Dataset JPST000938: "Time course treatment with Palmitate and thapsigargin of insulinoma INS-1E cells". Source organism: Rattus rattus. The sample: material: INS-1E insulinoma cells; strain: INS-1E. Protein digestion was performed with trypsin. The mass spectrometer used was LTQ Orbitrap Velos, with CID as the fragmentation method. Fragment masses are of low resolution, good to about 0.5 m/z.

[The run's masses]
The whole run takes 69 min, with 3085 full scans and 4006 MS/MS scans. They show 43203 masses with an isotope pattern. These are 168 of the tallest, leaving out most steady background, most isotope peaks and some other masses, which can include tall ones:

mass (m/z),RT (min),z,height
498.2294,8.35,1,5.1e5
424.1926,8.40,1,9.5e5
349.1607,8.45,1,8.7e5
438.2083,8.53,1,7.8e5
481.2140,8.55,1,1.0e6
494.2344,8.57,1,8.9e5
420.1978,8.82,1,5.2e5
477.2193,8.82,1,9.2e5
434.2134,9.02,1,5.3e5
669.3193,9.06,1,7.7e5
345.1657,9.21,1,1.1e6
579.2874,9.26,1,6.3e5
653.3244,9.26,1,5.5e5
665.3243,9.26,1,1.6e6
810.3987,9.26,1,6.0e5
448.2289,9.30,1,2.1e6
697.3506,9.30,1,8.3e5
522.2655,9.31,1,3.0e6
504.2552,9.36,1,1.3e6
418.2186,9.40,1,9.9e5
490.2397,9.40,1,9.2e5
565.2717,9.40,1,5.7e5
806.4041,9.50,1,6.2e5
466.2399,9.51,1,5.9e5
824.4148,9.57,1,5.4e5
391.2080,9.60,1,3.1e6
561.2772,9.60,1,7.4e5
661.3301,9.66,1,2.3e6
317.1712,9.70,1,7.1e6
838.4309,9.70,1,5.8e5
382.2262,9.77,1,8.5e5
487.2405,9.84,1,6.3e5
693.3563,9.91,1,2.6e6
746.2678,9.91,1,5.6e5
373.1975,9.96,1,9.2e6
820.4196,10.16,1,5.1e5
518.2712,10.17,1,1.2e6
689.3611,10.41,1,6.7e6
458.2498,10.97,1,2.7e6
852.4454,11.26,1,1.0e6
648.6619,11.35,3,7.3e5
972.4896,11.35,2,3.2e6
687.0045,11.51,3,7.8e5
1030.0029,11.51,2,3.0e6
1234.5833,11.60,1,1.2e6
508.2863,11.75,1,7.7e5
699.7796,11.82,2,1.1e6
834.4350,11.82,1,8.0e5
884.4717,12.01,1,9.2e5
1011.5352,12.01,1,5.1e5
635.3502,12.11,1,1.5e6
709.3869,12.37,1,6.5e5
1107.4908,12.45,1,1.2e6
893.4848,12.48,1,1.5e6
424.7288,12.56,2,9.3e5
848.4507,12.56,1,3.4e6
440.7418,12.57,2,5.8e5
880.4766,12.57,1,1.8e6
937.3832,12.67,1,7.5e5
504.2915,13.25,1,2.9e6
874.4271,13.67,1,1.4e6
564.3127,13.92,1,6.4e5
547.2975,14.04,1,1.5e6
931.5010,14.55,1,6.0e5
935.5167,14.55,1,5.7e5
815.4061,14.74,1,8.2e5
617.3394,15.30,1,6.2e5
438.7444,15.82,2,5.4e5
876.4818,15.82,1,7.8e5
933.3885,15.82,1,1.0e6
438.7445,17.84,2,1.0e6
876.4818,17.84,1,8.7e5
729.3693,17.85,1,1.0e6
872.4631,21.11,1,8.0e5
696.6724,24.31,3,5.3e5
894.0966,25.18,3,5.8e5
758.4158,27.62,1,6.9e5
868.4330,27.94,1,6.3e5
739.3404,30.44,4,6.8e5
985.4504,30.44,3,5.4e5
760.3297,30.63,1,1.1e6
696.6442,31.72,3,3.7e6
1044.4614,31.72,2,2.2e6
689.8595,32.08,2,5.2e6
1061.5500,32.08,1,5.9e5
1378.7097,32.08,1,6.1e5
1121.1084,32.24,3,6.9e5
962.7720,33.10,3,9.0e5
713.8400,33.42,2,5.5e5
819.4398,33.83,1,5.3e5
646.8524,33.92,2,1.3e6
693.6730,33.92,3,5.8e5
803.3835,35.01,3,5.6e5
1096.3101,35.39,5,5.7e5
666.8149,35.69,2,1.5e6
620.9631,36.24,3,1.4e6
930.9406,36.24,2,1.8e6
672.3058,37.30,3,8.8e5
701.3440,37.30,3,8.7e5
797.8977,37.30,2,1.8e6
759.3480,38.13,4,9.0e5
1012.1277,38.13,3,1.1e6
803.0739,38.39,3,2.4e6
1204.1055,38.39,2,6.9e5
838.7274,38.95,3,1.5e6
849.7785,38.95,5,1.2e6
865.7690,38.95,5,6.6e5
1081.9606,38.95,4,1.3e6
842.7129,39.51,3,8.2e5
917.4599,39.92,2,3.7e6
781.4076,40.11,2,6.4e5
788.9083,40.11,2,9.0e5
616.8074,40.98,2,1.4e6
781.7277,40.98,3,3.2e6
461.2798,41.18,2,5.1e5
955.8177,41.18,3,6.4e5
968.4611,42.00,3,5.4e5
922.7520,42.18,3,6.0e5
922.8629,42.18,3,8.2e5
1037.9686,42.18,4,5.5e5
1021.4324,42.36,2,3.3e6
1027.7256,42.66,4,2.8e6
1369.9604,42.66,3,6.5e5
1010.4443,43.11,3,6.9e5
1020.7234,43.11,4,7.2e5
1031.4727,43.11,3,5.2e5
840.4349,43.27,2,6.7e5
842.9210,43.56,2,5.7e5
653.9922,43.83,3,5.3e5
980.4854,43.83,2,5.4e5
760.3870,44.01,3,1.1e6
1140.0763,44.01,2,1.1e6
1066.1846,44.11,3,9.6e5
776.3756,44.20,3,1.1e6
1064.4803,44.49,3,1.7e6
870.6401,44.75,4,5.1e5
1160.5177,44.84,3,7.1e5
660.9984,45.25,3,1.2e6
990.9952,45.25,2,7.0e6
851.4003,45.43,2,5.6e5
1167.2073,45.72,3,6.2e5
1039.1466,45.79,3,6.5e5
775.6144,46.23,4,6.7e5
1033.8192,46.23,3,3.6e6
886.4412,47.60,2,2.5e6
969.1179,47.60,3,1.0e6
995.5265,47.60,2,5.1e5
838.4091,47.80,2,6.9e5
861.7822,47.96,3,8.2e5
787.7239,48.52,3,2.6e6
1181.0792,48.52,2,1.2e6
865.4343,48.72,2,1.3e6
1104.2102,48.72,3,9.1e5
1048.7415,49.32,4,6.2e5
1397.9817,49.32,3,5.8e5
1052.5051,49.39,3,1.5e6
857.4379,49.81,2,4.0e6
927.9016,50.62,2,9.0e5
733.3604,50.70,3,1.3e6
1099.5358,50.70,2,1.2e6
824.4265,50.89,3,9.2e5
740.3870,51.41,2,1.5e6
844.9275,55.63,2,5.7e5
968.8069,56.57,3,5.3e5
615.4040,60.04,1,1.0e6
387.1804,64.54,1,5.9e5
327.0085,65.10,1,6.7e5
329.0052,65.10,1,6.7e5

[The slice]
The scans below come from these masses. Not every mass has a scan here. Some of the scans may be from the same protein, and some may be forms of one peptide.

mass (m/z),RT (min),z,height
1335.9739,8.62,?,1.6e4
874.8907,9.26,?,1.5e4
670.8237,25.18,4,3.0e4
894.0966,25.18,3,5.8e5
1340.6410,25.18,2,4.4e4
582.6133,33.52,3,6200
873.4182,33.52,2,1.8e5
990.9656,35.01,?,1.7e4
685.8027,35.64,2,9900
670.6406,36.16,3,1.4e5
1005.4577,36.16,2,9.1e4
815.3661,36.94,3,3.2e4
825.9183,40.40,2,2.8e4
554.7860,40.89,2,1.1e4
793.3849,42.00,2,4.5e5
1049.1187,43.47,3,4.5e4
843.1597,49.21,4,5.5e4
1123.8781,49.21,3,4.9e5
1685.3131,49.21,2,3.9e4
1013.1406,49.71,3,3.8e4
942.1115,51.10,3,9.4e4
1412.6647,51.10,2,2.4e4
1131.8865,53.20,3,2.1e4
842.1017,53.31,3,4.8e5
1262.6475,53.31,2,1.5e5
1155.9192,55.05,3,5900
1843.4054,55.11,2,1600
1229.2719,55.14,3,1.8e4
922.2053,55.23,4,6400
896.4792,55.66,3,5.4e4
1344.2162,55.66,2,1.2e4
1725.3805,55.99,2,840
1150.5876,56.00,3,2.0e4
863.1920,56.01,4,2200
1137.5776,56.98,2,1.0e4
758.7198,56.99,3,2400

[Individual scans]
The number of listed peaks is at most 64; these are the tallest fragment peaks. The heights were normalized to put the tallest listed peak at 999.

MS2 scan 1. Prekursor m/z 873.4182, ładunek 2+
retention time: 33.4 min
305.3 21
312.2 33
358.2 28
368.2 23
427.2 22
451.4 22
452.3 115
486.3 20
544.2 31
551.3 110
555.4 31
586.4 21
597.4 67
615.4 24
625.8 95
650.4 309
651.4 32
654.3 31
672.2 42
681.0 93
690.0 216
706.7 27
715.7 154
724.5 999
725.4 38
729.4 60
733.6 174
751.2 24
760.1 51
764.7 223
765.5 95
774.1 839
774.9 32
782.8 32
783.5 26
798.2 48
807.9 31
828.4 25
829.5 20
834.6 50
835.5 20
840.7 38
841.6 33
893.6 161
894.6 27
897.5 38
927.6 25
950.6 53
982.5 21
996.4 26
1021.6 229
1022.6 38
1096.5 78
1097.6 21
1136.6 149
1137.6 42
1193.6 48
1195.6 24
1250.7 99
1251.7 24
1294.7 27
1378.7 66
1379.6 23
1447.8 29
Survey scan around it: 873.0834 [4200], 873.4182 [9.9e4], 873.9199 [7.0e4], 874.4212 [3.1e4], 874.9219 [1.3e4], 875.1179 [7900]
Sequences that fit:
* [iTRAQ8plex]-M[Oxidation]VVNEGADGGQSVY (almost certain, 99%)
From: Adenosine 5'-monophosphoramidase HINT1 (Hint1, P62959, Rattus norvegicus)
Labelled peaks: 368.2: y(3) | 452.3: b(1) | 551.3: b(2) | 650.4: b(3) | 651.4: b(3)+i | 893.6: b(5) | 894.6: b(5)+i | 950.6: b(6) | 982.5: y(10) | 1021.6: b(7) | 1022.6: b(7)+i | 1096.5: y(11) | 1097.6: y(11)+i | 1136.6: b(8) | 1137.6: b(8)+i | 1193.6: b(9) | 1195.6: y(12) | 1250.7: b(10) | 1251.7: b(10)+i | 1294.7: y(13) | 1378.7: b(11) | 1379.6: b(11)+i | 1447.8: b(12)-H2O

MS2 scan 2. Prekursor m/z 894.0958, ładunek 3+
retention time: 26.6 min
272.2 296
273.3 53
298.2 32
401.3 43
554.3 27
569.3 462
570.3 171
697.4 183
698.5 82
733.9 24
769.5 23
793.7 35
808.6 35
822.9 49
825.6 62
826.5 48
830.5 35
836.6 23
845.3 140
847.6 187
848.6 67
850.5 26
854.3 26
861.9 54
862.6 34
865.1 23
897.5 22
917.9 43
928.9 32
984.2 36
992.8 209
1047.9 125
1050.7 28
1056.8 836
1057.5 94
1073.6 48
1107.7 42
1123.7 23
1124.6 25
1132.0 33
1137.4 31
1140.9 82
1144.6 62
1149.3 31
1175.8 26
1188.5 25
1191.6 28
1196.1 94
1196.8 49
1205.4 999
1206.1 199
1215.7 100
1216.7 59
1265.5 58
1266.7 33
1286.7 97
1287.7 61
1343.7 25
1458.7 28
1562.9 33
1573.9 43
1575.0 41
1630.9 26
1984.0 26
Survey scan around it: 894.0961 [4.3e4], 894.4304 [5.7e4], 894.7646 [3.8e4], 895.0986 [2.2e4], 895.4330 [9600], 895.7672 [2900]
Sequences that fit:
* [Acetyl]-ADADK[iTRAQ8plex]PEAAAGDDGPQQQPAEPR (almost certain, 99%)
From: Myelin expression factor 2 (Myef2, A0A0G2K402, Rattus norvegicus)
Labelled peaks: 272.2: y(2) | 401.3: y(3) | 554.3: y(10)²⁺ | 569.3: y(5) | 570.3: y(5)+i | 697.4: y(6) | 698.5: y(6)+i | 825.6: y(7) | 830.5: b(5)-NH3 | 847.6: b(5) | 848.6: b(5)+i | 992.8: b(17)²⁺ | 1047.9: b(18)-H2O²⁺ or b(18)-NH3²⁺ | 1056.8: b(18)²⁺ | 1073.6: b(7) | 1107.7: y(10) | 1140.9: b(20)²⁺ | 1144.6: b(8) | 1196.1: b(21)-H2O²⁺ | 1205.4: b(21)²⁺ | 1215.7: b(9) | 1216.7: b(9)+i | 1286.7: b(10) | 1287.7: b(10)+i | 1343.7: b(11) | 1458.7: b(12) | 1573.9: b(13) | 1575.0: b(13)+i | 1630.9: b(14) | 1984.0: b(17)

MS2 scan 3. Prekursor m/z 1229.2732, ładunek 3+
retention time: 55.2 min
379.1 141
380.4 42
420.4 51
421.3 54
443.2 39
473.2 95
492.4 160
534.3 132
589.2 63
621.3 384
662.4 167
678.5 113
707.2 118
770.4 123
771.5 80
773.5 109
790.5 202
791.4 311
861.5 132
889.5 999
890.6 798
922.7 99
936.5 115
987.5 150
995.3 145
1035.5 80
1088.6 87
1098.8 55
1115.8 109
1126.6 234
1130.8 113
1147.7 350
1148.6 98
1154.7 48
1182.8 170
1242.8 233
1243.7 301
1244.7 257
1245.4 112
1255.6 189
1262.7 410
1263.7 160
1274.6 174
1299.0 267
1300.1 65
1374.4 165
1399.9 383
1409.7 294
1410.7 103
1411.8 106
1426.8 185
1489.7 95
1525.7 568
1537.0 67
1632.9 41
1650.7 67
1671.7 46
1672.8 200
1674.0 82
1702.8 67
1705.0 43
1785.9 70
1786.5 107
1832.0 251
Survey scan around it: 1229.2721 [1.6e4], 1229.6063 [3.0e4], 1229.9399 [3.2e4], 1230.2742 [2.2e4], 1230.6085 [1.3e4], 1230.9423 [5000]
Sequences that fit:
* [iTRAQ8plex]-DIEQVPQQPTYVQALFDFDPQEDGELGFR (almost certain, 99%)
From: Growth factor receptor-bound protein 2 (Grb2, P62994, Rattus norvegicus)
Labelled peaks: 379.1: y(3) | 420.4: b(1) | 492.4: y(4) | 621.3: y(5) | 662.4: b(3) | 678.5: y(6) | 773.5: b(4)-NH3 | 790.5: b(4) | 861.5: a(5) | 889.5: b(5) | 922.7: y(8) | 1147.7: y(10) | 1148.6: y(10)+i | 1242.8: b(8) | 1262.7: y(11) | 1263.7: y(11)+i | 1409.7: y(12) | 1410.7: y(12)+i | 1671.7: y(14) | 1702.8: b(12)

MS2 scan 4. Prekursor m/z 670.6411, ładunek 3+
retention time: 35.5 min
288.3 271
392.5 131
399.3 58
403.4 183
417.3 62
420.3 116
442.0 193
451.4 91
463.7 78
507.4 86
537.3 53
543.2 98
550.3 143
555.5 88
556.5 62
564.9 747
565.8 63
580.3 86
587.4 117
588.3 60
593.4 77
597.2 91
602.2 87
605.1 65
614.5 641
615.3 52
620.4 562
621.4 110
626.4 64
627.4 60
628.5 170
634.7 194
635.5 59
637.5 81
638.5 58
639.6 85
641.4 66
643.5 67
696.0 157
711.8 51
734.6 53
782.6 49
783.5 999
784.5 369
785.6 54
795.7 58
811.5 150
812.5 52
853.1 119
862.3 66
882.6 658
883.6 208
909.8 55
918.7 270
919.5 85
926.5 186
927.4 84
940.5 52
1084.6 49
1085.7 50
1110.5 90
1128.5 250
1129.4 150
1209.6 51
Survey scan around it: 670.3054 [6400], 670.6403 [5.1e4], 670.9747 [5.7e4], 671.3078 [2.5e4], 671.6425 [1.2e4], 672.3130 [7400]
Sequences that fit:
* [iTRAQ8plex]-DSLYVDSDC[Carbamidomethyl]TM[Oxidation]DIR (almost certain, 99%)
From: Profilin-2 (Pfn2, Q9EPC6, Rattus norvegicus)
Labelled peaks: 288.3: y(2) | 403.4: y(3) | 420.3: b(1) | 442.0: b(5)²⁺ | 507.4: b(2) or y(8)²⁺ | 543.2: b(7)²⁺ | 550.3: y(4) | 564.9: y(9)²⁺ | 614.5: y(10)²⁺ | 620.4: b(3) | 621.4: b(3)+i | 696.0: y(11)²⁺ | 783.5: b(4) | 784.5: b(4)+i | 811.5: y(6) | 812.5: y(6)+i | 853.1: b(12)-H2O²⁺ | 882.6: b(5) | 883.6: b(5)+i | 918.7: b(13)²⁺ | 926.5: y(7) | 927.4: y(7)+i | 1084.6: b(7) | 1110.5: y(9)-H2O | 1128.5: y(9) | 1129.4: y(9)+i | 1209.6: y(10)-H2O

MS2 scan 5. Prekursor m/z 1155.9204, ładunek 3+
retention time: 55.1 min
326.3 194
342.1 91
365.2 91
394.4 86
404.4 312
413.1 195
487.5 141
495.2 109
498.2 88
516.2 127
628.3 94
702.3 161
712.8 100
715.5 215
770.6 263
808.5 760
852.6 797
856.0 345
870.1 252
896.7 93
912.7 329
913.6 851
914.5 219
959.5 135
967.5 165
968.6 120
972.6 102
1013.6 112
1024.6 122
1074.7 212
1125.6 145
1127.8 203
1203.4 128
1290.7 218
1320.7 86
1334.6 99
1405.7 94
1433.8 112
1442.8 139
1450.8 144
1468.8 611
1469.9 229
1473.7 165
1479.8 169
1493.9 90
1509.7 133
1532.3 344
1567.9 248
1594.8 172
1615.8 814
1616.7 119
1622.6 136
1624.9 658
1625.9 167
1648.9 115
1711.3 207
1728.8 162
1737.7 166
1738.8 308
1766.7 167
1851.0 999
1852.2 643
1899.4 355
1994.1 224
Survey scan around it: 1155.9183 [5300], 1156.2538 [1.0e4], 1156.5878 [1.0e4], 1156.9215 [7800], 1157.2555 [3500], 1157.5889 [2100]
Sequences that fit:
* [iTRAQ8plex]-VSFFQPDDEVVGILPLDSEDP[Oxidation]GLC[Carbamidomethyl]EVIR (more likely than not, 65%)
From: Crystallin zeta like 1 (Cryzl1, Q5XI39, Rattus norvegicus), if the peptide is right
Labelled peaks: 404.4: b(1) | 808.5: y(14)²⁺ | 856.0: y(15)-H2O²⁺ | 912.7: y(16)-H2O²⁺ | 913.6: b(5) | 914.5: b(5)+i | 959.5: y(8) | 1074.7: y(9) | 1125.6: b(7) | 1290.7: y(11) | 1405.7: y(12) | 1450.8: b(10)-H2O | 1468.8: b(10) | 1469.9: b(10)+i | 1567.9: b(11) | 1615.8: y(14) | 1616.7: y(14)+i | 1624.9: b(12) | 1625.9: b(12)+i | 1728.8: y(15) | 1851.0: b(14) | 1852.2: b(14)+i

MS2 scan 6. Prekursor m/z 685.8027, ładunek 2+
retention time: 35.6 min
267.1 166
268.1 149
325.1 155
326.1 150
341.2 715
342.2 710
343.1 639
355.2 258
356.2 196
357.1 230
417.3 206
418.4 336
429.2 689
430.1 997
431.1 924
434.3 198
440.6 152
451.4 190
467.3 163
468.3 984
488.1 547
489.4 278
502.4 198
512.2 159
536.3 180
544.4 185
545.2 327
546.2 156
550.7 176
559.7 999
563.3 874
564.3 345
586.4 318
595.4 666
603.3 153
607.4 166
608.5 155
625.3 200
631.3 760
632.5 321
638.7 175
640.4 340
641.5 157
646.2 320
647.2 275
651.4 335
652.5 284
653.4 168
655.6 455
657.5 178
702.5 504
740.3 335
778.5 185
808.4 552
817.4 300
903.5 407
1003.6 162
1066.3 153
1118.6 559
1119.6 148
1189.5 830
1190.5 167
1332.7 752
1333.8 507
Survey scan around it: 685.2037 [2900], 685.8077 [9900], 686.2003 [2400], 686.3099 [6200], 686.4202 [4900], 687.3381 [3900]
Sequences that fit:
* [iTRAQ8plex]-YYADGEDAY (almost certain, 99%)
From: N-terminal amino-acid N(alpha)-acetyltransferase NatA (Txnl4a, A0A0G2K7P4, Rattus norvegicus)
Labelled peaks: 468.3: b(1) | 536.3: y(5)-H2O | 603.3: a(2) | 631.3: b(2) | 632.5: b(2)+i | 702.5: b(3) | 740.3: y(7) | 817.4: b(4) | 903.5: y(8) | 1003.6: b(6) | 1118.6: b(7) | 1119.6: b(7)+i | 1189.5: b(8) | 1190.5: b(8)+i

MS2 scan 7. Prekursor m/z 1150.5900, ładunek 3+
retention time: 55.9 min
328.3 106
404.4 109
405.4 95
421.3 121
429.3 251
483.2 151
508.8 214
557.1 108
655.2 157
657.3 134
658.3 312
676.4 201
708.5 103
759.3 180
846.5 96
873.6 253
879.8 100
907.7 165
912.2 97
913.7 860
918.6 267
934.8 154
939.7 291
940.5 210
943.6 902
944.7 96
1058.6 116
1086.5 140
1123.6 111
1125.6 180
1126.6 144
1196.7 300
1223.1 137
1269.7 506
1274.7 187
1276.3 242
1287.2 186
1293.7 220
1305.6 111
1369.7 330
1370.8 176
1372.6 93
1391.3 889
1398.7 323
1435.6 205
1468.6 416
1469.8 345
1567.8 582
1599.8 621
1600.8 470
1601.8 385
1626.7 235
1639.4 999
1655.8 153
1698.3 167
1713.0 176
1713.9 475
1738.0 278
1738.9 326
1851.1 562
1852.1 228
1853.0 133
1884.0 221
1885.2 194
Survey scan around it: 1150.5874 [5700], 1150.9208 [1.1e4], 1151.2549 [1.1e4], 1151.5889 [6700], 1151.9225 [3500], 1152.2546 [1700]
Sequences that fit:
* [iTRAQ8plex]-VSFFQPDDEVVGILPLDSEDPGLC[Carbamidomethyl]EVIR (highly likely, 90%)
From: Crystallin zeta like 1 (Cryzl1, Q5XI39, Rattus norvegicus)
Labelled peaks: 404.4: b(1) | 676.4: y(5) | 846.5: y(7) | 913.7: y(16)²⁺ or b(5) | 943.6: y(8) | 944.7: y(8)+i | 1058.6: y(9) | 1125.6: b(7) | 1126.6: b(7)+i | 1196.7: b(19)²⁺ | 1274.7: y(11) | 1293.7: b(21)-H2O²⁺ | 1369.7: b(9) | 1370.8: b(9)+i | 1372.6: y(12)-NH3 | 1468.6: b(10) | 1567.8: b(11) | 1599.8: y(14) | 1600.8: y(14)+i | 1713.0: y(15) | 1738.0: b(13) | 1738.9: b(13)+i | 1851.1: b(14) | 1852.1: b(14)+i

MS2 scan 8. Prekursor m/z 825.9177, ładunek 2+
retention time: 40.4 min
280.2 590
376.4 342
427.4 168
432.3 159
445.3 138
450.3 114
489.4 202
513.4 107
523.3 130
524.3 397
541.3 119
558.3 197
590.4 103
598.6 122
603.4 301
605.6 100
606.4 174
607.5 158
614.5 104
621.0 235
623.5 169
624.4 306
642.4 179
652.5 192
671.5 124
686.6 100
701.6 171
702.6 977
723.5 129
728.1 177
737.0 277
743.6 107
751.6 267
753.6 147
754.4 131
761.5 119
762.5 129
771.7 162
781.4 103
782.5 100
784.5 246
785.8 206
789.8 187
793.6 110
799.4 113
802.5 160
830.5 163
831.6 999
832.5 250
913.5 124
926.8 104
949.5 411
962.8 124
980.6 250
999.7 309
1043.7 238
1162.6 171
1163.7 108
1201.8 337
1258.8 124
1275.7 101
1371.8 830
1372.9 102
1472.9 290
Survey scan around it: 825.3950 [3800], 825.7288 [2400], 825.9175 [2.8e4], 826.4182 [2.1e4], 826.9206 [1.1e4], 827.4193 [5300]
Sequences that fit:
* [iTRAQ8plex]-ALNVEPDGTGLTC[Carbamidomethyl] (almost certain, 99%)
From: Peroxiredoxin-5, mitochondrial (Prdx5, Q9R063, Rattus norvegicus)
Labelled peaks: 280.2: y(2) | 376.4: b(1) | 432.3: y(4)-H2O | 450.3: y(4) | 489.4: b(2) | 590.4: y(6)-H2O | 603.4: b(3) | 702.6: b(4) | 723.5: y(7) | 831.6: b(5) | 832.5: b(5)+i | 949.5: y(9) | 1043.7: b(7) | 1162.6: y(11) | 1163.7: y(11)+i | 1201.8: b(9) | 1258.8: b(10) | 1275.7: y(12) | 1371.8: b(11) | 1372.9: b(11)+i | 1472.9: b(12)

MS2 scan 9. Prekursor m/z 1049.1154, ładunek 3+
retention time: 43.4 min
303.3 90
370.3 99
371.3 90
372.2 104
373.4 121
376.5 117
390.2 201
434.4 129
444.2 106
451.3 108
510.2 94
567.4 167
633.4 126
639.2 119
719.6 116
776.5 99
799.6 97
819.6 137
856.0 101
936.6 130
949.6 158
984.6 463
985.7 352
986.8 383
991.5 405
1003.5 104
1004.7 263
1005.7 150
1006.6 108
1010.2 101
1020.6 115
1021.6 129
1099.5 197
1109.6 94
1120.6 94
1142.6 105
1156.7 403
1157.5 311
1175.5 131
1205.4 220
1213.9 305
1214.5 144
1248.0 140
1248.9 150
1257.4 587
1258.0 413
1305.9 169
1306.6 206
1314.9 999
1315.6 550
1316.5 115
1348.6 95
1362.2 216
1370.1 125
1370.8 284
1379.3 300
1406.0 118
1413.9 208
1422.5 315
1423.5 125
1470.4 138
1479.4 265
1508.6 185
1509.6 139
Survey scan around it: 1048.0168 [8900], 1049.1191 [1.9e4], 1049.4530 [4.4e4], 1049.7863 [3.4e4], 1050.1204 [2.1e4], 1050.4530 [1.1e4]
Sequences that fit:
* [Acetyl]-M[Oxidation]LSQDSNDDTEDVSLFDAEEETTSRPR (highly likely, 90%)
From: Golgi apparatus membrane protein TVP23 homolog (Tvp23b, A6HFC9, Rattus norvegicus)
Labelled peaks: 303.3: b(2) | 372.2: b(3)-H2O | 390.2: b(3) | 633.4: b(5) | 719.6: y(12)²⁺ | 819.6: y(14)²⁺ | 1021.6: b(18)²⁺ | 1099.5: y(19)²⁺ | 1156.7: y(20)²⁺ | 1175.5: y(10) | 1213.9: y(21)²⁺ | 1257.4: y(22)²⁺ | 1314.9: y(23)²⁺ | 1422.5: y(25)²⁺ | 1508.6: b(13) | 1509.6: b(13)+i

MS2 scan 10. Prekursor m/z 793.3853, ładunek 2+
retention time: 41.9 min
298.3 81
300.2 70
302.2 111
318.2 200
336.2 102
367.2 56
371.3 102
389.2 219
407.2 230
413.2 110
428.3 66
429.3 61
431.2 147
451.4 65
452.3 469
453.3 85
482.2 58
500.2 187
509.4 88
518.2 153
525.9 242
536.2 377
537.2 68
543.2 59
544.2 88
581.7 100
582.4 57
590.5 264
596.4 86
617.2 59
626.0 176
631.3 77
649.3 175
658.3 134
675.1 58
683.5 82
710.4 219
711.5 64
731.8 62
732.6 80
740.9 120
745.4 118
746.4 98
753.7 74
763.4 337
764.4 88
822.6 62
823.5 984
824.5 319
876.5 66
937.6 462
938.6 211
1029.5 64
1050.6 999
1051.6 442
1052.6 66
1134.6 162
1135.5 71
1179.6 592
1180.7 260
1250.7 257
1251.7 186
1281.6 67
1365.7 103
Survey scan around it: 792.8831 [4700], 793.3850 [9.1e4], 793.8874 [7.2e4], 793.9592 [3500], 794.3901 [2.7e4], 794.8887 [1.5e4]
Sequences that fit:
* [iTRAQ8plex]-FGSNINLEADDS (almost certain, 99%)
From: Prefoldin subunit 4 (Pfdn4, M0R5N4, Rattus norvegicus)
Labelled peaks: 318.2: y(3)-H2O | 336.2: y(3) | 389.2: y(4)-H2O | 407.2: y(4) | 452.3: b(1) | 453.3: b(1)+i | 509.4: b(2) | 518.2: y(5)-H2O | 536.2: y(5) | 537.2: y(5)+i | 596.4: b(3) | 631.3: y(6)-H2O | 649.3: y(6) | 710.4: b(4) | 711.5: b(4)+i | 745.4: y(7)-H2O | 763.4: y(7) | 764.4: y(7)+i | 823.5: b(5) | 824.5: b(5)+i | 876.5: y(8) | 937.6: b(6) | 938.6: b(6)+i | 1050.6: b(7) | 1051.6: b(7)+i | 1134.6: y(11) | 1135.5: y(11)+i | 1179.6: b(8) | 1180.7: b(8)+i | 1250.7: b(9) | 1251.7: b(9)+i | 1365.7: b(10)

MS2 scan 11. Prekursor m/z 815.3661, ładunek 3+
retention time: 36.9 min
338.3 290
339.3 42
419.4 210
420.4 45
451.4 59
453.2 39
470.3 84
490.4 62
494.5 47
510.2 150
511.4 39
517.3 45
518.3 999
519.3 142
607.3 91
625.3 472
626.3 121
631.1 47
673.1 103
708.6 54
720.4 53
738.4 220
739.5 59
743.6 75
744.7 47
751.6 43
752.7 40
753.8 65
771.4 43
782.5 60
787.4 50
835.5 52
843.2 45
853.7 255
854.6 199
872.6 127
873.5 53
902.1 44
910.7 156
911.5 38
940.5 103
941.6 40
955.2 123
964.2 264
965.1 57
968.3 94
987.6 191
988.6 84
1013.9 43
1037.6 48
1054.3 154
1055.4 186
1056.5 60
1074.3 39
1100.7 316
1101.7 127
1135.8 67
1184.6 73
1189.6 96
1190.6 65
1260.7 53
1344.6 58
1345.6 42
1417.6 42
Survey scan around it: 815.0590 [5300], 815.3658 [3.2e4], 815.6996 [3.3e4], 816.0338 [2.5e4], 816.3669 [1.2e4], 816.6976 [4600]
Sequences that fit:
* [iTRAQ8plex]-NVPQEDIC[Carbamidomethyl]EDSDIDGDYR (almost certain, 99%)
From: Karyopherin subunit alpha 4 (Kpna4, F7FQB8, Rattus norvegicus)
Labelled peaks: 338.3: y(2) | 419.4: b(1) | 420.4: b(1)+i | 453.2: y(3) | 490.4: a(2) | 510.2: y(4) | 511.4: y(4)+i | 518.3: b(2) | 519.3: b(2)+i | 607.3: y(5)-H2O | 625.3: y(5) | 626.3: y(5)+i | 673.1: y(11)²⁺ | 738.4: y(6) | 739.5: y(6)+i | 743.6: b(4) | 744.7: b(4)+i | 835.5: y(7)-H2O | 872.6: b(5) | 873.5: b(5)+i | 910.7: b(13)²⁺ | 940.5: y(8) | 941.6: y(8)+i | 955.2: y(16)-H2O²⁺ | 964.2: y(16)²⁺ | 968.3: b(14)²⁺ | 987.6: b(6) | 988.6: b(6)+i | 1054.3: b(16)²⁺ | 1055.4: y(9) | 1056.5: y(9)+i | 1100.7: b(7) | 1101.7: b(7)+i | 1135.8: b(17)²⁺ | 1184.6: y(10) | 1260.7: b(8) | 1344.6: y(11) | 1345.6: y(11)+i

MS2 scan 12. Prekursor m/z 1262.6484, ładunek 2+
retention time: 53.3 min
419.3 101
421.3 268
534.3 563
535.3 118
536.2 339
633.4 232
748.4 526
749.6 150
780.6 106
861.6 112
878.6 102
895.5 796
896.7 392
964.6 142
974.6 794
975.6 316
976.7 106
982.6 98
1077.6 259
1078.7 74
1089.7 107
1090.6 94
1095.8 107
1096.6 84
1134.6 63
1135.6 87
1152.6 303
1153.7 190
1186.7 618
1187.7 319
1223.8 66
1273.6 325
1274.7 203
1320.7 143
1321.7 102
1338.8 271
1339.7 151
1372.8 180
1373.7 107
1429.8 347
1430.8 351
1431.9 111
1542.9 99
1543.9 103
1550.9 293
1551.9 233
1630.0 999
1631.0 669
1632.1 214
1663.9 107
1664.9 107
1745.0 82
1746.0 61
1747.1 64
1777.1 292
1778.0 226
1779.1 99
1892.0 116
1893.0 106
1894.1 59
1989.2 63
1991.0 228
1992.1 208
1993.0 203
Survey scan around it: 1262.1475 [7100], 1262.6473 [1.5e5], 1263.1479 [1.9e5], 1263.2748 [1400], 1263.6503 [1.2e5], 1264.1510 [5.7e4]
Sequences that fit:
* [iTRAQ8plex]-NDVFDSLGVSPDLLPDDFVR (almost certain, 99%)
From: SUMO-activating enzyme subunit 1 (Sae1, Q6AXQ0, Rattus norvegicus)
Labelled peaks: 419.3: b(1) | 421.3: y(3) | 534.3: b(2) | 535.3: b(2)+i | 536.2: y(4) | 633.4: b(3) | 748.4: y(6) | 749.6: y(6)+i | 780.6: b(4) | 861.6: y(7) | 878.6: b(5)-NH3 | 895.5: b(5) | 896.7: b(5)+i | 964.6: b(6)-H2O | 974.6: y(8) | 975.6: y(8)+i | 982.6: b(6) | 1077.6: b(7)-H2O | 1089.7: y(9) | 1090.6: y(9)+i | 1095.8: b(7) | 1096.6: b(7)+i | 1134.6: b(8)-H2O | 1135.6: b(8)-NH3 | 1152.6: b(8) | 1153.7: b(8)+i | 1186.7: y(10) | 1187.7: y(10)+i | 1223.8: a(9) | 1273.6: y(11) | 1274.7: y(11)+i | 1320.7: b(10)-H2O | 1338.8: b(10) | 1339.7: b(10)+i | 1372.8: y(12) | 1373.7: y(12)+i | 1429.8: y(13) | 1430.8: y(13)+i | 1542.9: y(14) | 1543.9: y(14)+i | 1550.9: b(12) | 1551.9: b(12)+i | 1630.0: y(15) | 1631.0: y(15)+i | 1663.9: b(13) | 1664.9: b(13)+i | 1745.0: y(16) | 1746.0: y(16)+i | 1777.1: b(14) | 1778.0: b(14)+i | 1892.0: y(17) | 1893.0: y(17)+i | 1989.2: b(16) | 1991.0: y(18) | 1992.1: y(18)+i

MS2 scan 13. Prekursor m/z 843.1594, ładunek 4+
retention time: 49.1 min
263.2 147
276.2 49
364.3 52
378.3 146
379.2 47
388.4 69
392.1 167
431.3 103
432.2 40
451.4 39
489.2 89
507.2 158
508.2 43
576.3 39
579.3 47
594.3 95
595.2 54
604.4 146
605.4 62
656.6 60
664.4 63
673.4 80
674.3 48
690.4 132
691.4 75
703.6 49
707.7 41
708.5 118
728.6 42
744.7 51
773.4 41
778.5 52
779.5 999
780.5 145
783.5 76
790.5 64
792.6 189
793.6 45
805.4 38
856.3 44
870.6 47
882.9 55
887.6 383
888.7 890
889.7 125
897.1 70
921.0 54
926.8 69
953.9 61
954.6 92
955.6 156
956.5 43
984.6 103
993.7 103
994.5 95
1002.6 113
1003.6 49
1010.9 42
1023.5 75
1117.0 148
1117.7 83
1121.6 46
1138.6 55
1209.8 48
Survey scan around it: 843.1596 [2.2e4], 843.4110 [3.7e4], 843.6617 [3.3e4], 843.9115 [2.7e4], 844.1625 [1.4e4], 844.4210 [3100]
Sequences that fit:
* [Acetyl]-SDFDSNPFADPDLNNPFK[iTRAQ8plex]DPSVTQVTR (almost certain, 99%)
From: Secretory carrier-associated membrane protein 1 (Scamp1, P56603, Rattus norvegicus)
Labelled peaks: 276.2: y(2) | 364.3: a(3) | 392.1: b(3) | 489.2: b(4)-H2O | 507.2: b(4) | 508.2: b(4)+i | 576.3: b(5)-H2O | 594.3: b(5) | 604.4: y(5) | 605.4: y(5)+i | 690.4: b(6)-H2O | 703.6: y(6) | 790.5: y(7) | 805.4: b(7) | 870.6: y(8)-NH3 | 887.6: y(8) | 897.1: y(13)²⁺ | 955.6: y(23)³⁺ | 984.6: y(9)-H2O | 993.7: y(24)³⁺ | 1002.6: y(9) | 1003.6: y(9)+i | 1023.5: b(9) | 1117.0: y(17)²⁺ | 1138.6: b(10) | 1209.8: y(19)²⁺

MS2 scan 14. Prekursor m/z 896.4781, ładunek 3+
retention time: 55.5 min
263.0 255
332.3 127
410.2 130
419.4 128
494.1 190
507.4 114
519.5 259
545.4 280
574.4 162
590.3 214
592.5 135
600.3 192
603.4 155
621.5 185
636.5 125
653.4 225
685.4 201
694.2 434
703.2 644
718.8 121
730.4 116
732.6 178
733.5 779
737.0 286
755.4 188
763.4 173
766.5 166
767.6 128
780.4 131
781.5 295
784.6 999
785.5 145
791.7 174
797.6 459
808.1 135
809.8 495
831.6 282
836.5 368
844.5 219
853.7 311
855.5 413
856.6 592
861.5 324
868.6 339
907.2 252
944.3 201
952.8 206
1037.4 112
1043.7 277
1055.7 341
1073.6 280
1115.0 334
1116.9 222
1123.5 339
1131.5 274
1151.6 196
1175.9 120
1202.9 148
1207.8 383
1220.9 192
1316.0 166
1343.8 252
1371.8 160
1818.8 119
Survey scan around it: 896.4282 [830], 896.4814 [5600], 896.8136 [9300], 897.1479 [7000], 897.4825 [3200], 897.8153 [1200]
Relative to scan 8, the neutral mass is about 1036.59 Da heavier. Recurring here: scan 8's b(3), b(5), b(7) and b(11).
Sequences that fit:
* [iTRAQ8plex]-ALNVEPDGTGLTC[Carbamidomethyl]SLAPNILSQL (highly likely, 90%)
From: Peroxiredoxin-5, mitochondrial (Prdx5, Q9R063, Rattus norvegicus)
Labelled peaks: 603.4: b(3) | 685.4: b(4)-NH3 | 737.0: b(12)²⁺ | 766.5: y(7)-H2O | 784.6: y(7) | 785.5: y(7)+i | 808.1: b(13)-H2O²⁺ | 831.6: b(5) | 855.5: y(8) | 952.8: b(16)²⁺ | 1043.7: b(7) | 1055.7: y(10) | 1115.0: b(19)²⁺ | 1371.8: b(11)

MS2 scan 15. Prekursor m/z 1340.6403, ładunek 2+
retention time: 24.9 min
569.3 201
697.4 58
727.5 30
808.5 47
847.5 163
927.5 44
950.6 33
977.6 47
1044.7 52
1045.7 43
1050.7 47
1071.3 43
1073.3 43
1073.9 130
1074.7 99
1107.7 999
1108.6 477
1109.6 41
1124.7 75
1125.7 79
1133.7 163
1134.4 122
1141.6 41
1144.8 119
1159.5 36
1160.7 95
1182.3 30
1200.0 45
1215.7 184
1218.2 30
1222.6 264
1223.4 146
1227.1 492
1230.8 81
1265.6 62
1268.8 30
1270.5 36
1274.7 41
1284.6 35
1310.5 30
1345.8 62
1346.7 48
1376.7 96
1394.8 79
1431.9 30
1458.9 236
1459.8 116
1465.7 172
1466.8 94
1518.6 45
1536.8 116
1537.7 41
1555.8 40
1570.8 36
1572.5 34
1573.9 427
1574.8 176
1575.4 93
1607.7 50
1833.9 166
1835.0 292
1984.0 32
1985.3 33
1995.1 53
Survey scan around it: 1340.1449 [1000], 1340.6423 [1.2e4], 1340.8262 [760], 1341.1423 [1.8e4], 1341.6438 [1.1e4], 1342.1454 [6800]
The same neutral mass as scan 2, in a different charge state, but 2 min earlier. Recurring here: scan 2's b(8), b(9), b(12), b(13), b(17), y(5), y(6) and y(10).
Sequences that fit:
* [Acetyl]-ADADK[iTRAQ8plex]PEAAAGDDGPQQQPAEPR (almost certain, 99%)
From: Myelin expression factor 2 (Myef2, A0A0G2K402, Rattus norvegicus)
Labelled peaks: 569.3: y(5) | 697.4: y(6) | 808.5: y(7)-NH3 | 847.5: b(5) | 927.5: b(6)-NH3 | 1050.7: y(9) | 1107.7: y(10) | 1108.6: y(10)+i | 1133.7: y(19)²⁺ | 1144.8: b(8) | 1215.7: b(9) | 1222.6: y(11) | 1223.4: y(11)+i | 1268.8: b(10)-H2O | 1376.7: y(13)-H2O | 1394.8: y(13) | 1458.9: b(12) | 1459.8: b(12)+i | 1465.7: y(14) | 1466.8: y(14)+i | 1536.8: y(15) | 1537.7: y(15)+i | 1555.8: b(13)-H2O | 1573.9: b(13) | 1574.8: b(13)+i | 1607.7: y(16) | 1833.9: y(18) | 1984.0: b(17)

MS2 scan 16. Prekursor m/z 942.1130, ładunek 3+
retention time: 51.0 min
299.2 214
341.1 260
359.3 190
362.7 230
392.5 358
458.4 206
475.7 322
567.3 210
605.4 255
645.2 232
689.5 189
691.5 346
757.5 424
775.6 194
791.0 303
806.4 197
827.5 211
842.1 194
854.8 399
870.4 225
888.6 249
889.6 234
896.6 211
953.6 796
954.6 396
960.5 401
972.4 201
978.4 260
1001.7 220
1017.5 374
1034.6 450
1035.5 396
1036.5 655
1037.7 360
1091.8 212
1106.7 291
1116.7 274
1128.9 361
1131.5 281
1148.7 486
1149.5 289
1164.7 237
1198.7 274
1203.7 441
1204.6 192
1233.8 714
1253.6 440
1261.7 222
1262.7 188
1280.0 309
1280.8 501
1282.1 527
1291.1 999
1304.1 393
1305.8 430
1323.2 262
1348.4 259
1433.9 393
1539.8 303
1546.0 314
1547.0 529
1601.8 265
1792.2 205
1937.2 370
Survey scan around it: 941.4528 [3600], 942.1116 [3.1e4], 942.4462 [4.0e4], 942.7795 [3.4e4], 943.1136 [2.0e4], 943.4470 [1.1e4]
Sequences that fit:
* [iTRAQ8plex]-DIEQYYSTQIDEM[Oxidation]PM[Oxidation]NVADLI (highly likely, 90%)
From: Eukaryotic initiation factor 4A-III (Eif4a3, Q3B8Q2, Rattus norvegicus)
Labelled peaks: 392.5: a(1) | 870.4: y(8)-H2O | 888.6: y(8) | 953.6: b(5) | 954.6: b(5)+i | 1017.5: b(14)²⁺ | 1116.7: b(6) | 1164.7: y(10) | 1203.7: b(7) | 1204.6: b(7)+i | 1261.7: y(11)-H2O | 1262.7: y(11)-H2O+i | 1546.0: b(10) | 1937.2: b(13)

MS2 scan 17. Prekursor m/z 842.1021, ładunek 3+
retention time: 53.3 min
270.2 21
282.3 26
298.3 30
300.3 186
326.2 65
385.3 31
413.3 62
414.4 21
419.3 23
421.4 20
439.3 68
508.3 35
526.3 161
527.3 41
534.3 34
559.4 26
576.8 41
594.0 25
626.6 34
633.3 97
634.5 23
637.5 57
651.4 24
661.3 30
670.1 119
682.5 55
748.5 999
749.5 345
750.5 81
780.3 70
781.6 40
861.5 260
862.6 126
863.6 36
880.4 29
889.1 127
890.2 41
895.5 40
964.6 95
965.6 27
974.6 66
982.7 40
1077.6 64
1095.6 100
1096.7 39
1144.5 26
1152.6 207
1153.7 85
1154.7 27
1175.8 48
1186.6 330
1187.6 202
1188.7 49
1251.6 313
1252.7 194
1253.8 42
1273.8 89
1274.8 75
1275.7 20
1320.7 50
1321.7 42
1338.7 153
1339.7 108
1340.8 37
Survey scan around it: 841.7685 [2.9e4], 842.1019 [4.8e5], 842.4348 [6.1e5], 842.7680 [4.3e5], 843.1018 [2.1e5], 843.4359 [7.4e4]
Same neutral mass as scan 12, in a different charge state and at about the same time. Shared peaks include scan 12's b(8), b(10), y(3), y(6), y(7), y(8), y(10) and y(11).
Sequences that fit:
* [iTRAQ8plex]-NDVFDSLGVSPDLLPDDFVR (almost certain, 99%)
From: SUMO-activating enzyme subunit 1 (Sae1, Q6AXQ0, Rattus norvegicus)
Labelled peaks: 326.2: y(5)²⁺ | 419.3: b(1) | 421.4: y(3) | 534.3: b(2) | 594.0: y(10)²⁺ | 633.3: b(3) or y(5)-H2O | 637.5: y(11)²⁺ | 651.4: y(5) | 670.1: b(10)²⁺ | 748.5: y(6) | 749.5: y(6)+i | 861.5: y(7) | 862.6: y(7)+i | 889.1: b(14)²⁺ | 895.5: b(5) | 964.6: b(6)-H2O | 965.6: b(6)-H2O+i | 974.6: y(8) | 982.7: b(6) | 1077.6: b(7)-H2O | 1095.6: b(7) | 1096.7: b(7)+i | 1152.6: b(8) | 1153.7: b(8)+i | 1175.8: b(19)²⁺ | 1186.6: y(10) | 1187.6: y(10)+i | 1251.6: b(9) | 1252.7: b(9)+i | 1273.8: y(11) | 1274.8: y(11)+i | 1320.7: b(10)-H2O | 1338.7: b(10) | 1339.7: b(10)+i

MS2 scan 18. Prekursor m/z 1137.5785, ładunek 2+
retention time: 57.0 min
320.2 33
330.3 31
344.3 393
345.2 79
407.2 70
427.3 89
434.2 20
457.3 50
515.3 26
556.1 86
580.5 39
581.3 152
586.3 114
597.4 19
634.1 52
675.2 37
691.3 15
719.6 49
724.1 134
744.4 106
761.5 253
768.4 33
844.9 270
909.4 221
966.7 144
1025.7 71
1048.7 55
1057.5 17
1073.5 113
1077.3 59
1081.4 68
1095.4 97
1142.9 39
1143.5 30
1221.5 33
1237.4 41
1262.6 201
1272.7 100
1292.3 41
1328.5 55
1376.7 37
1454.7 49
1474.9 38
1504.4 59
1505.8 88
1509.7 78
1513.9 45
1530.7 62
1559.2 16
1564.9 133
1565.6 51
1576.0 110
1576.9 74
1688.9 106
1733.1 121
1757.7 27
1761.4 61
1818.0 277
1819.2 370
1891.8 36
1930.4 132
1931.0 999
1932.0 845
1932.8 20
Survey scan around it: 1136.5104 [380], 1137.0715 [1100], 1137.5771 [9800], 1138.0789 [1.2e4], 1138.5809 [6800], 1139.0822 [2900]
Sequences that fit:
* [iTRAQ8plex]-EYFGQFGEIEAIELPID (almost certain, 99%)
From: Heterogeneous nuclear ribonucleoprotein A/B (Hnrnpab, A6HE59, Rattus norvegicus)
Labelled peaks: 344.3: y(3) | 434.2: b(1) | 457.3: y(4) | 586.3: y(5) | 597.4: b(2) | 744.4: b(3) | 1048.7: a(6) | 1262.6: b(8) | 1513.9: y(14)-NH3 | 1530.7: y(14) | 1576.0: b(11) | 1576.9: b(11)+i | 1688.9: b(12) | 1818.0: b(13) | 1819.2: b(13)+i | 1931.0: b(14) | 1932.0: b(14)+i

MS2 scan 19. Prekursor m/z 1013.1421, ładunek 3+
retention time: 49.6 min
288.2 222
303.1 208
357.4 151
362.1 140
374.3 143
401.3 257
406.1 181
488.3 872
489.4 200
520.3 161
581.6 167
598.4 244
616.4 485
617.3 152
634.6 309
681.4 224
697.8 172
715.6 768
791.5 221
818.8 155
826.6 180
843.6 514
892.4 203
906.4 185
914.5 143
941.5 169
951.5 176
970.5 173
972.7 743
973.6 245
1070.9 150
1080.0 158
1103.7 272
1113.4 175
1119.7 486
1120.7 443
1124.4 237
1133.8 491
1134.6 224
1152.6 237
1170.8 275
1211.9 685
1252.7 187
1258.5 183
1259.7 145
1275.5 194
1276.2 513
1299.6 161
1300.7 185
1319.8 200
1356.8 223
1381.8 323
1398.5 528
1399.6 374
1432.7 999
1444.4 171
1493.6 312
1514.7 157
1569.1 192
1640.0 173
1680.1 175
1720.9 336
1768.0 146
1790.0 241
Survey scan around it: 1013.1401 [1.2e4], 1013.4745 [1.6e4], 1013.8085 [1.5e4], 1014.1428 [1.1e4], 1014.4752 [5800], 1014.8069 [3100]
Sequences that fit:
* [iTRAQ8plex]-M[Oxidation]FDLNGDGEVDM[Oxidation]EEFEQVQSIIR (almost certain, 99%)
From: Calcium uptake protein 1, mitochondrial (Micu1, Q6P6Q9, Rattus norvegicus)
Labelled peaks: 288.2: y(2) | 401.3: y(3) | 488.3: y(4) | 489.4: y(4)+i | 616.4: y(5) | 617.3: y(5)+i | 715.6: y(6) | 826.6: y(7)-NH3 | 843.6: y(7) | 941.5: b(5) | 970.5: a(6) | 972.7: y(8) | 973.6: y(8)+i | 1119.7: y(9) | 1152.6: b(8)-H2O | 1170.8: b(8) | 1211.9: b(18)²⁺ | 1275.5: b(19)²⁺ | 1299.6: b(9) | 1381.8: b(10)-NH3 | 1398.5: b(10) | 1399.6: b(10)+i | 1640.0: y(13) | 1790.0: b(13)

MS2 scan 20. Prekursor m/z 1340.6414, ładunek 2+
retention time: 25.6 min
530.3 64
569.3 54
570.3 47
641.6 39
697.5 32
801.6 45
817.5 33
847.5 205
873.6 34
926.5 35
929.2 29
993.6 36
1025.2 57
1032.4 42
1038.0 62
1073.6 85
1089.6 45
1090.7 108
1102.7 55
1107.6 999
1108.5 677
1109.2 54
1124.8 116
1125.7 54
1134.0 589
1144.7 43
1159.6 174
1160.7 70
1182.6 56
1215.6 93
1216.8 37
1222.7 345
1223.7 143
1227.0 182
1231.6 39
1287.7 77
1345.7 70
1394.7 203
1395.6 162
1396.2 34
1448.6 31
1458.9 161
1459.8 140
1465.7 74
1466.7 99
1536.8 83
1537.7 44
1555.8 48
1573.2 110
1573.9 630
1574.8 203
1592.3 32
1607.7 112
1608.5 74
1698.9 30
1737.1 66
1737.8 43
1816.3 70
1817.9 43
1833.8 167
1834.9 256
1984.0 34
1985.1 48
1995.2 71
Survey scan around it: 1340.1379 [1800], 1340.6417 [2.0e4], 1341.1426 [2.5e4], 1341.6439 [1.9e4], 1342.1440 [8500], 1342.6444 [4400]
The same precursor as scan 15. Recurring here: scan 15's y(10), y(11), y(13), y(14), y(15), y(16), y(18) and y(19)²⁺.
Sequences that fit:
* [Acetyl]-ADADK[iTRAQ8plex]PEAAAGDDGPQQQPAEPR (almost certain, 99%)
From: Myelin expression factor 2 (Myef2, A0A0G2K402, Rattus norvegicus)
Labelled peaks: 569.3: y(5) | 697.5: y(6) | 847.5: b(5) | 926.5: b(6)-H2O | 1073.6: b(7) | 1089.6: y(10)-H2O | 1090.7: y(10)-NH3 | 1107.6: y(10) | 1108.5: y(10)+i | 1124.8: y(19)-H2O²⁺ | 1134.0: y(19)²⁺ | 1144.7: b(8) | 1215.6: b(9) | 1222.7: y(11) | 1223.7: y(11)+i | 1227.0: y(21)²⁺ | 1394.7: y(13) | 1395.6: y(13)+i | 1458.9: b(12) | 1459.8: b(12)+i | 1465.7: y(14) | 1536.8: y(15) | 1537.7: y(15)+i | 1555.8: b(13)-H2O | 1573.9: b(13) | 1574.8: b(13)+i | 1607.7: y(16) | 1608.5: y(16)+i | 1833.8: y(18) | 1984.0: b(17) | 1985.1: b(17)+i

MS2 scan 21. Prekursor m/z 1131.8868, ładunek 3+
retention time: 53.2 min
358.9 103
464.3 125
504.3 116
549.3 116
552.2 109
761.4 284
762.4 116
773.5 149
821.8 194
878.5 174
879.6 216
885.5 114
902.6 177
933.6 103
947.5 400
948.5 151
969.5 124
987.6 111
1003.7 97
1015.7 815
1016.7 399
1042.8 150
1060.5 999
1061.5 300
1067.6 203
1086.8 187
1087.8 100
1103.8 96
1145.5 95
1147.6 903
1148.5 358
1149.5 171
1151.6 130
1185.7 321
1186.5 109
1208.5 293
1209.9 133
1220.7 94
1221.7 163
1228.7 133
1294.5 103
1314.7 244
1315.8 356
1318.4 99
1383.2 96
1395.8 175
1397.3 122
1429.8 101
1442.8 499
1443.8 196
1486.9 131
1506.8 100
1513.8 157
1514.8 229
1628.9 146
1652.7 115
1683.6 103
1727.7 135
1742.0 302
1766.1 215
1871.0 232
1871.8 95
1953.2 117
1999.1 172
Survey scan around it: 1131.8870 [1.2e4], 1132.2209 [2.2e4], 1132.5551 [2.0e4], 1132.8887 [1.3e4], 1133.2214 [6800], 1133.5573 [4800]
Sequences that fit:
* [iTRAQ8plex]-QQLVELVAEQADLEQTFSPSDPDC[Carbamidomethyl]VDR (almost certain, 99%)
From: Apoptosis inhibitor 5 (Api5, B1WC49, Rattus norvegicus)
Labelled peaks: 549.3: y(4) | 761.4: y(6) | 773.5: b(4) | 885.5: b(5)-NH3 | 902.6: b(5) | 1015.7: b(6) | 1016.7: b(6)+i | 1060.5: y(9) | 1061.5: y(9)+i | 1147.6: y(10) | 1148.5: y(10)+i | 1185.7: b(8) | 1294.5: y(11) | 1314.7: b(9) | 1442.8: b(10) | 1443.8: b(10)+i | 1513.8: b(11) | 1628.9: b(12) | 1652.7: y(14) | 1742.0: b(13) | 1871.0: b(14) | 1871.8: b(14)+i | 1999.1: b(15)

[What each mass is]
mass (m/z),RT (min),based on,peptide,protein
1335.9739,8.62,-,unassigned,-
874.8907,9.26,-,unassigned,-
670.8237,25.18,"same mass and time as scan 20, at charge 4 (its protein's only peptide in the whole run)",[Acetyl]-ADADK[iTRAQ8plex]PEAAAGDDGPQQQPAEPR,Myef2 (rests on one peptide)
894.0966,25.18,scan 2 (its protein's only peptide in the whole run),[Acetyl]-ADADK[iTRAQ8plex]PEAAAGDDGPQQQPAEPR,Myef2 (rests on one peptide)
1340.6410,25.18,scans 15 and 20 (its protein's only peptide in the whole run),[Acetyl]-ADADK[iTRAQ8plex]PEAAAGDDGPQQQPAEPR,Myef2 (rests on one peptide)
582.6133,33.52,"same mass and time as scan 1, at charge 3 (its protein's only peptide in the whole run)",[iTRAQ8plex]-M[Oxidation]VVNEGADGGQSVY,Hint1 (rests on one peptide)
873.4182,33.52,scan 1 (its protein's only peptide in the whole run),[iTRAQ8plex]-M[Oxidation]VVNEGADGGQSVY,Hint1 (rests on one peptide)
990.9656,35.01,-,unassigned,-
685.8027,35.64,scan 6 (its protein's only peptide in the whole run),[iTRAQ8plex]-YYADGEDAY,Txnl4a (rests on one peptide)
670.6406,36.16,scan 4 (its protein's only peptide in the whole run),[iTRAQ8plex]-DSLYVDSDC[Carbamidomethyl]TM[Oxidation]DIR,Pfn2 (rests on one peptide)
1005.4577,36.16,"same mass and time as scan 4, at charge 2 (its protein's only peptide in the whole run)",[iTRAQ8plex]-DSLYVDSDC[Carbamidomethyl]TM[Oxidation]DIR,Pfn2 (rests on one peptide)
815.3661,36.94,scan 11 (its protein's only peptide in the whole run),[iTRAQ8plex]-NVPQEDIC[Carbamidomethyl]EDSDIDGDYR,Kpna4 (rests on one peptide)
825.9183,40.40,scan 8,[iTRAQ8plex]-ALNVEPDGTGLTC[Carbamidomethyl],Prdx5
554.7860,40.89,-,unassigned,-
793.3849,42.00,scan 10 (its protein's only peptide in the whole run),[iTRAQ8plex]-FGSNINLEADDS,Pfdn4 (rests on one peptide)
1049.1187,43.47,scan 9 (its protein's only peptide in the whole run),[Acetyl]-M[Oxidation]LSQDSNDDTEDVSLFDAEEETTSRPR,Tvp23b (rests on one peptide)
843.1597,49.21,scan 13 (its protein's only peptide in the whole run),[Acetyl]-SDFDSNPFADPDLNNPFK[iTRAQ8plex]DPSVTQVTR,Scamp1 (rests on one peptide)
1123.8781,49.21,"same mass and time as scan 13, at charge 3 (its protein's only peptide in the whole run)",[Acetyl]-SDFDSNPFADPDLNNPFK[iTRAQ8plex]DPSVTQVTR,Scamp1 (rests on one peptide)
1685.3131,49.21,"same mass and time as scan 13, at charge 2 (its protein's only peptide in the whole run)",[Acetyl]-SDFDSNPFADPDLNNPFK[iTRAQ8plex]DPSVTQVTR,Scamp1 (rests on one peptide)
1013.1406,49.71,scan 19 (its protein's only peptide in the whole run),[iTRAQ8plex]-M[Oxidation]FDLNGDGEVDM[Oxidation]EEFEQVQSIIR,Micu1 (rests on one peptide)
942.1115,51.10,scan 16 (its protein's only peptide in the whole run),[iTRAQ8plex]-DIEQYYSTQIDEM[Oxidation]PM[Oxidation]NVADLI,Eif4a3 (rests on one peptide)
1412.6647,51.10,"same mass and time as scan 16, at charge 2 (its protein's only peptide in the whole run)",[iTRAQ8plex]-DIEQYYSTQIDEM[Oxidation]PM[Oxidation]NVADLI,Eif4a3 (rests on one peptide)
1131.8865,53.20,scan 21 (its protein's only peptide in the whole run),[iTRAQ8plex]-QQLVELVAEQADLEQTFSPSDPDC[Carbamidomethyl]VDR,Api5 (rests on one peptide)
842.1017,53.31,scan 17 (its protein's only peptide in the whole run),[iTRAQ8plex]-NDVFDSLGVSPDLLPDDFVR,Sae1 (rests on one peptide)
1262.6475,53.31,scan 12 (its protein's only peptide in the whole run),[iTRAQ8plex]-NDVFDSLGVSPDLLPDDFVR,Sae1 (rests on one peptide)
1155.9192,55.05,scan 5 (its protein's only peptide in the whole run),[iTRAQ8plex]-VSFFQPDDEVVGILPLDSEDP[Oxidation]GLC[Carbamidomethyl]EVIR (uncertain),"Cryzl1, if the peptide is right (rests on one peptide)"
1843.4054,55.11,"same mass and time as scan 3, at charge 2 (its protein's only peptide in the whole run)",[iTRAQ8plex]-DIEQVPQQPTYVQALFDFDPQEDGELGFR,Grb2 (rests on one peptide)
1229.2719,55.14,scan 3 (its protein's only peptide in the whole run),[iTRAQ8plex]-DIEQVPQQPTYVQALFDFDPQEDGELGFR,Grb2 (rests on one peptide)
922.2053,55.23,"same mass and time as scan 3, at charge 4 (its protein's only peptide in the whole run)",[iTRAQ8plex]-DIEQVPQQPTYVQALFDFDPQEDGELGFR,Grb2 (rests on one peptide)
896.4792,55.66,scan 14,[iTRAQ8plex]-ALNVEPDGTGLTC[Carbamidomethyl]SLAPNILSQL,Prdx5
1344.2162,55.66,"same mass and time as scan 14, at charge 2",[iTRAQ8plex]-ALNVEPDGTGLTC[Carbamidomethyl]SLAPNILSQL,Prdx5
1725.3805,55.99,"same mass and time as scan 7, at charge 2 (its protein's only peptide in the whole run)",[iTRAQ8plex]-VSFFQPDDEVVGILPLDSEDPGLC[Carbamidomethyl]EVIR,Cryzl1 (rests on one peptide)
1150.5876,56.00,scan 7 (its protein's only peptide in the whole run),[iTRAQ8plex]-VSFFQPDDEVVGILPLDSEDPGLC[Carbamidomethyl]EVIR,Cryzl1 (rests on one peptide)
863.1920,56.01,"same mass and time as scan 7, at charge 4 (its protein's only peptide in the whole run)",[iTRAQ8plex]-VSFFQPDDEVVGILPLDSEDPGLC[Carbamidomethyl]EVIR,Cryzl1 (rests on one peptide)
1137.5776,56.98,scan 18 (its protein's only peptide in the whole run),[iTRAQ8plex]-EYFGQFGEIEAIELPID,Hnrnpab (rests on one peptide)
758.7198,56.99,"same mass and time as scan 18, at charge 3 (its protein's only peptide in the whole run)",[iTRAQ8plex]-EYFGQFGEIEAIELPID,Hnrnpab (rests on one peptide)

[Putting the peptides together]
- Scans 8 and 14: 2 peptides of Peroxiredoxin-5, mitochondrial (Prdx5, Q9R063, Rattus norvegicus). These scans cover residues 191-213 of its 213 residues.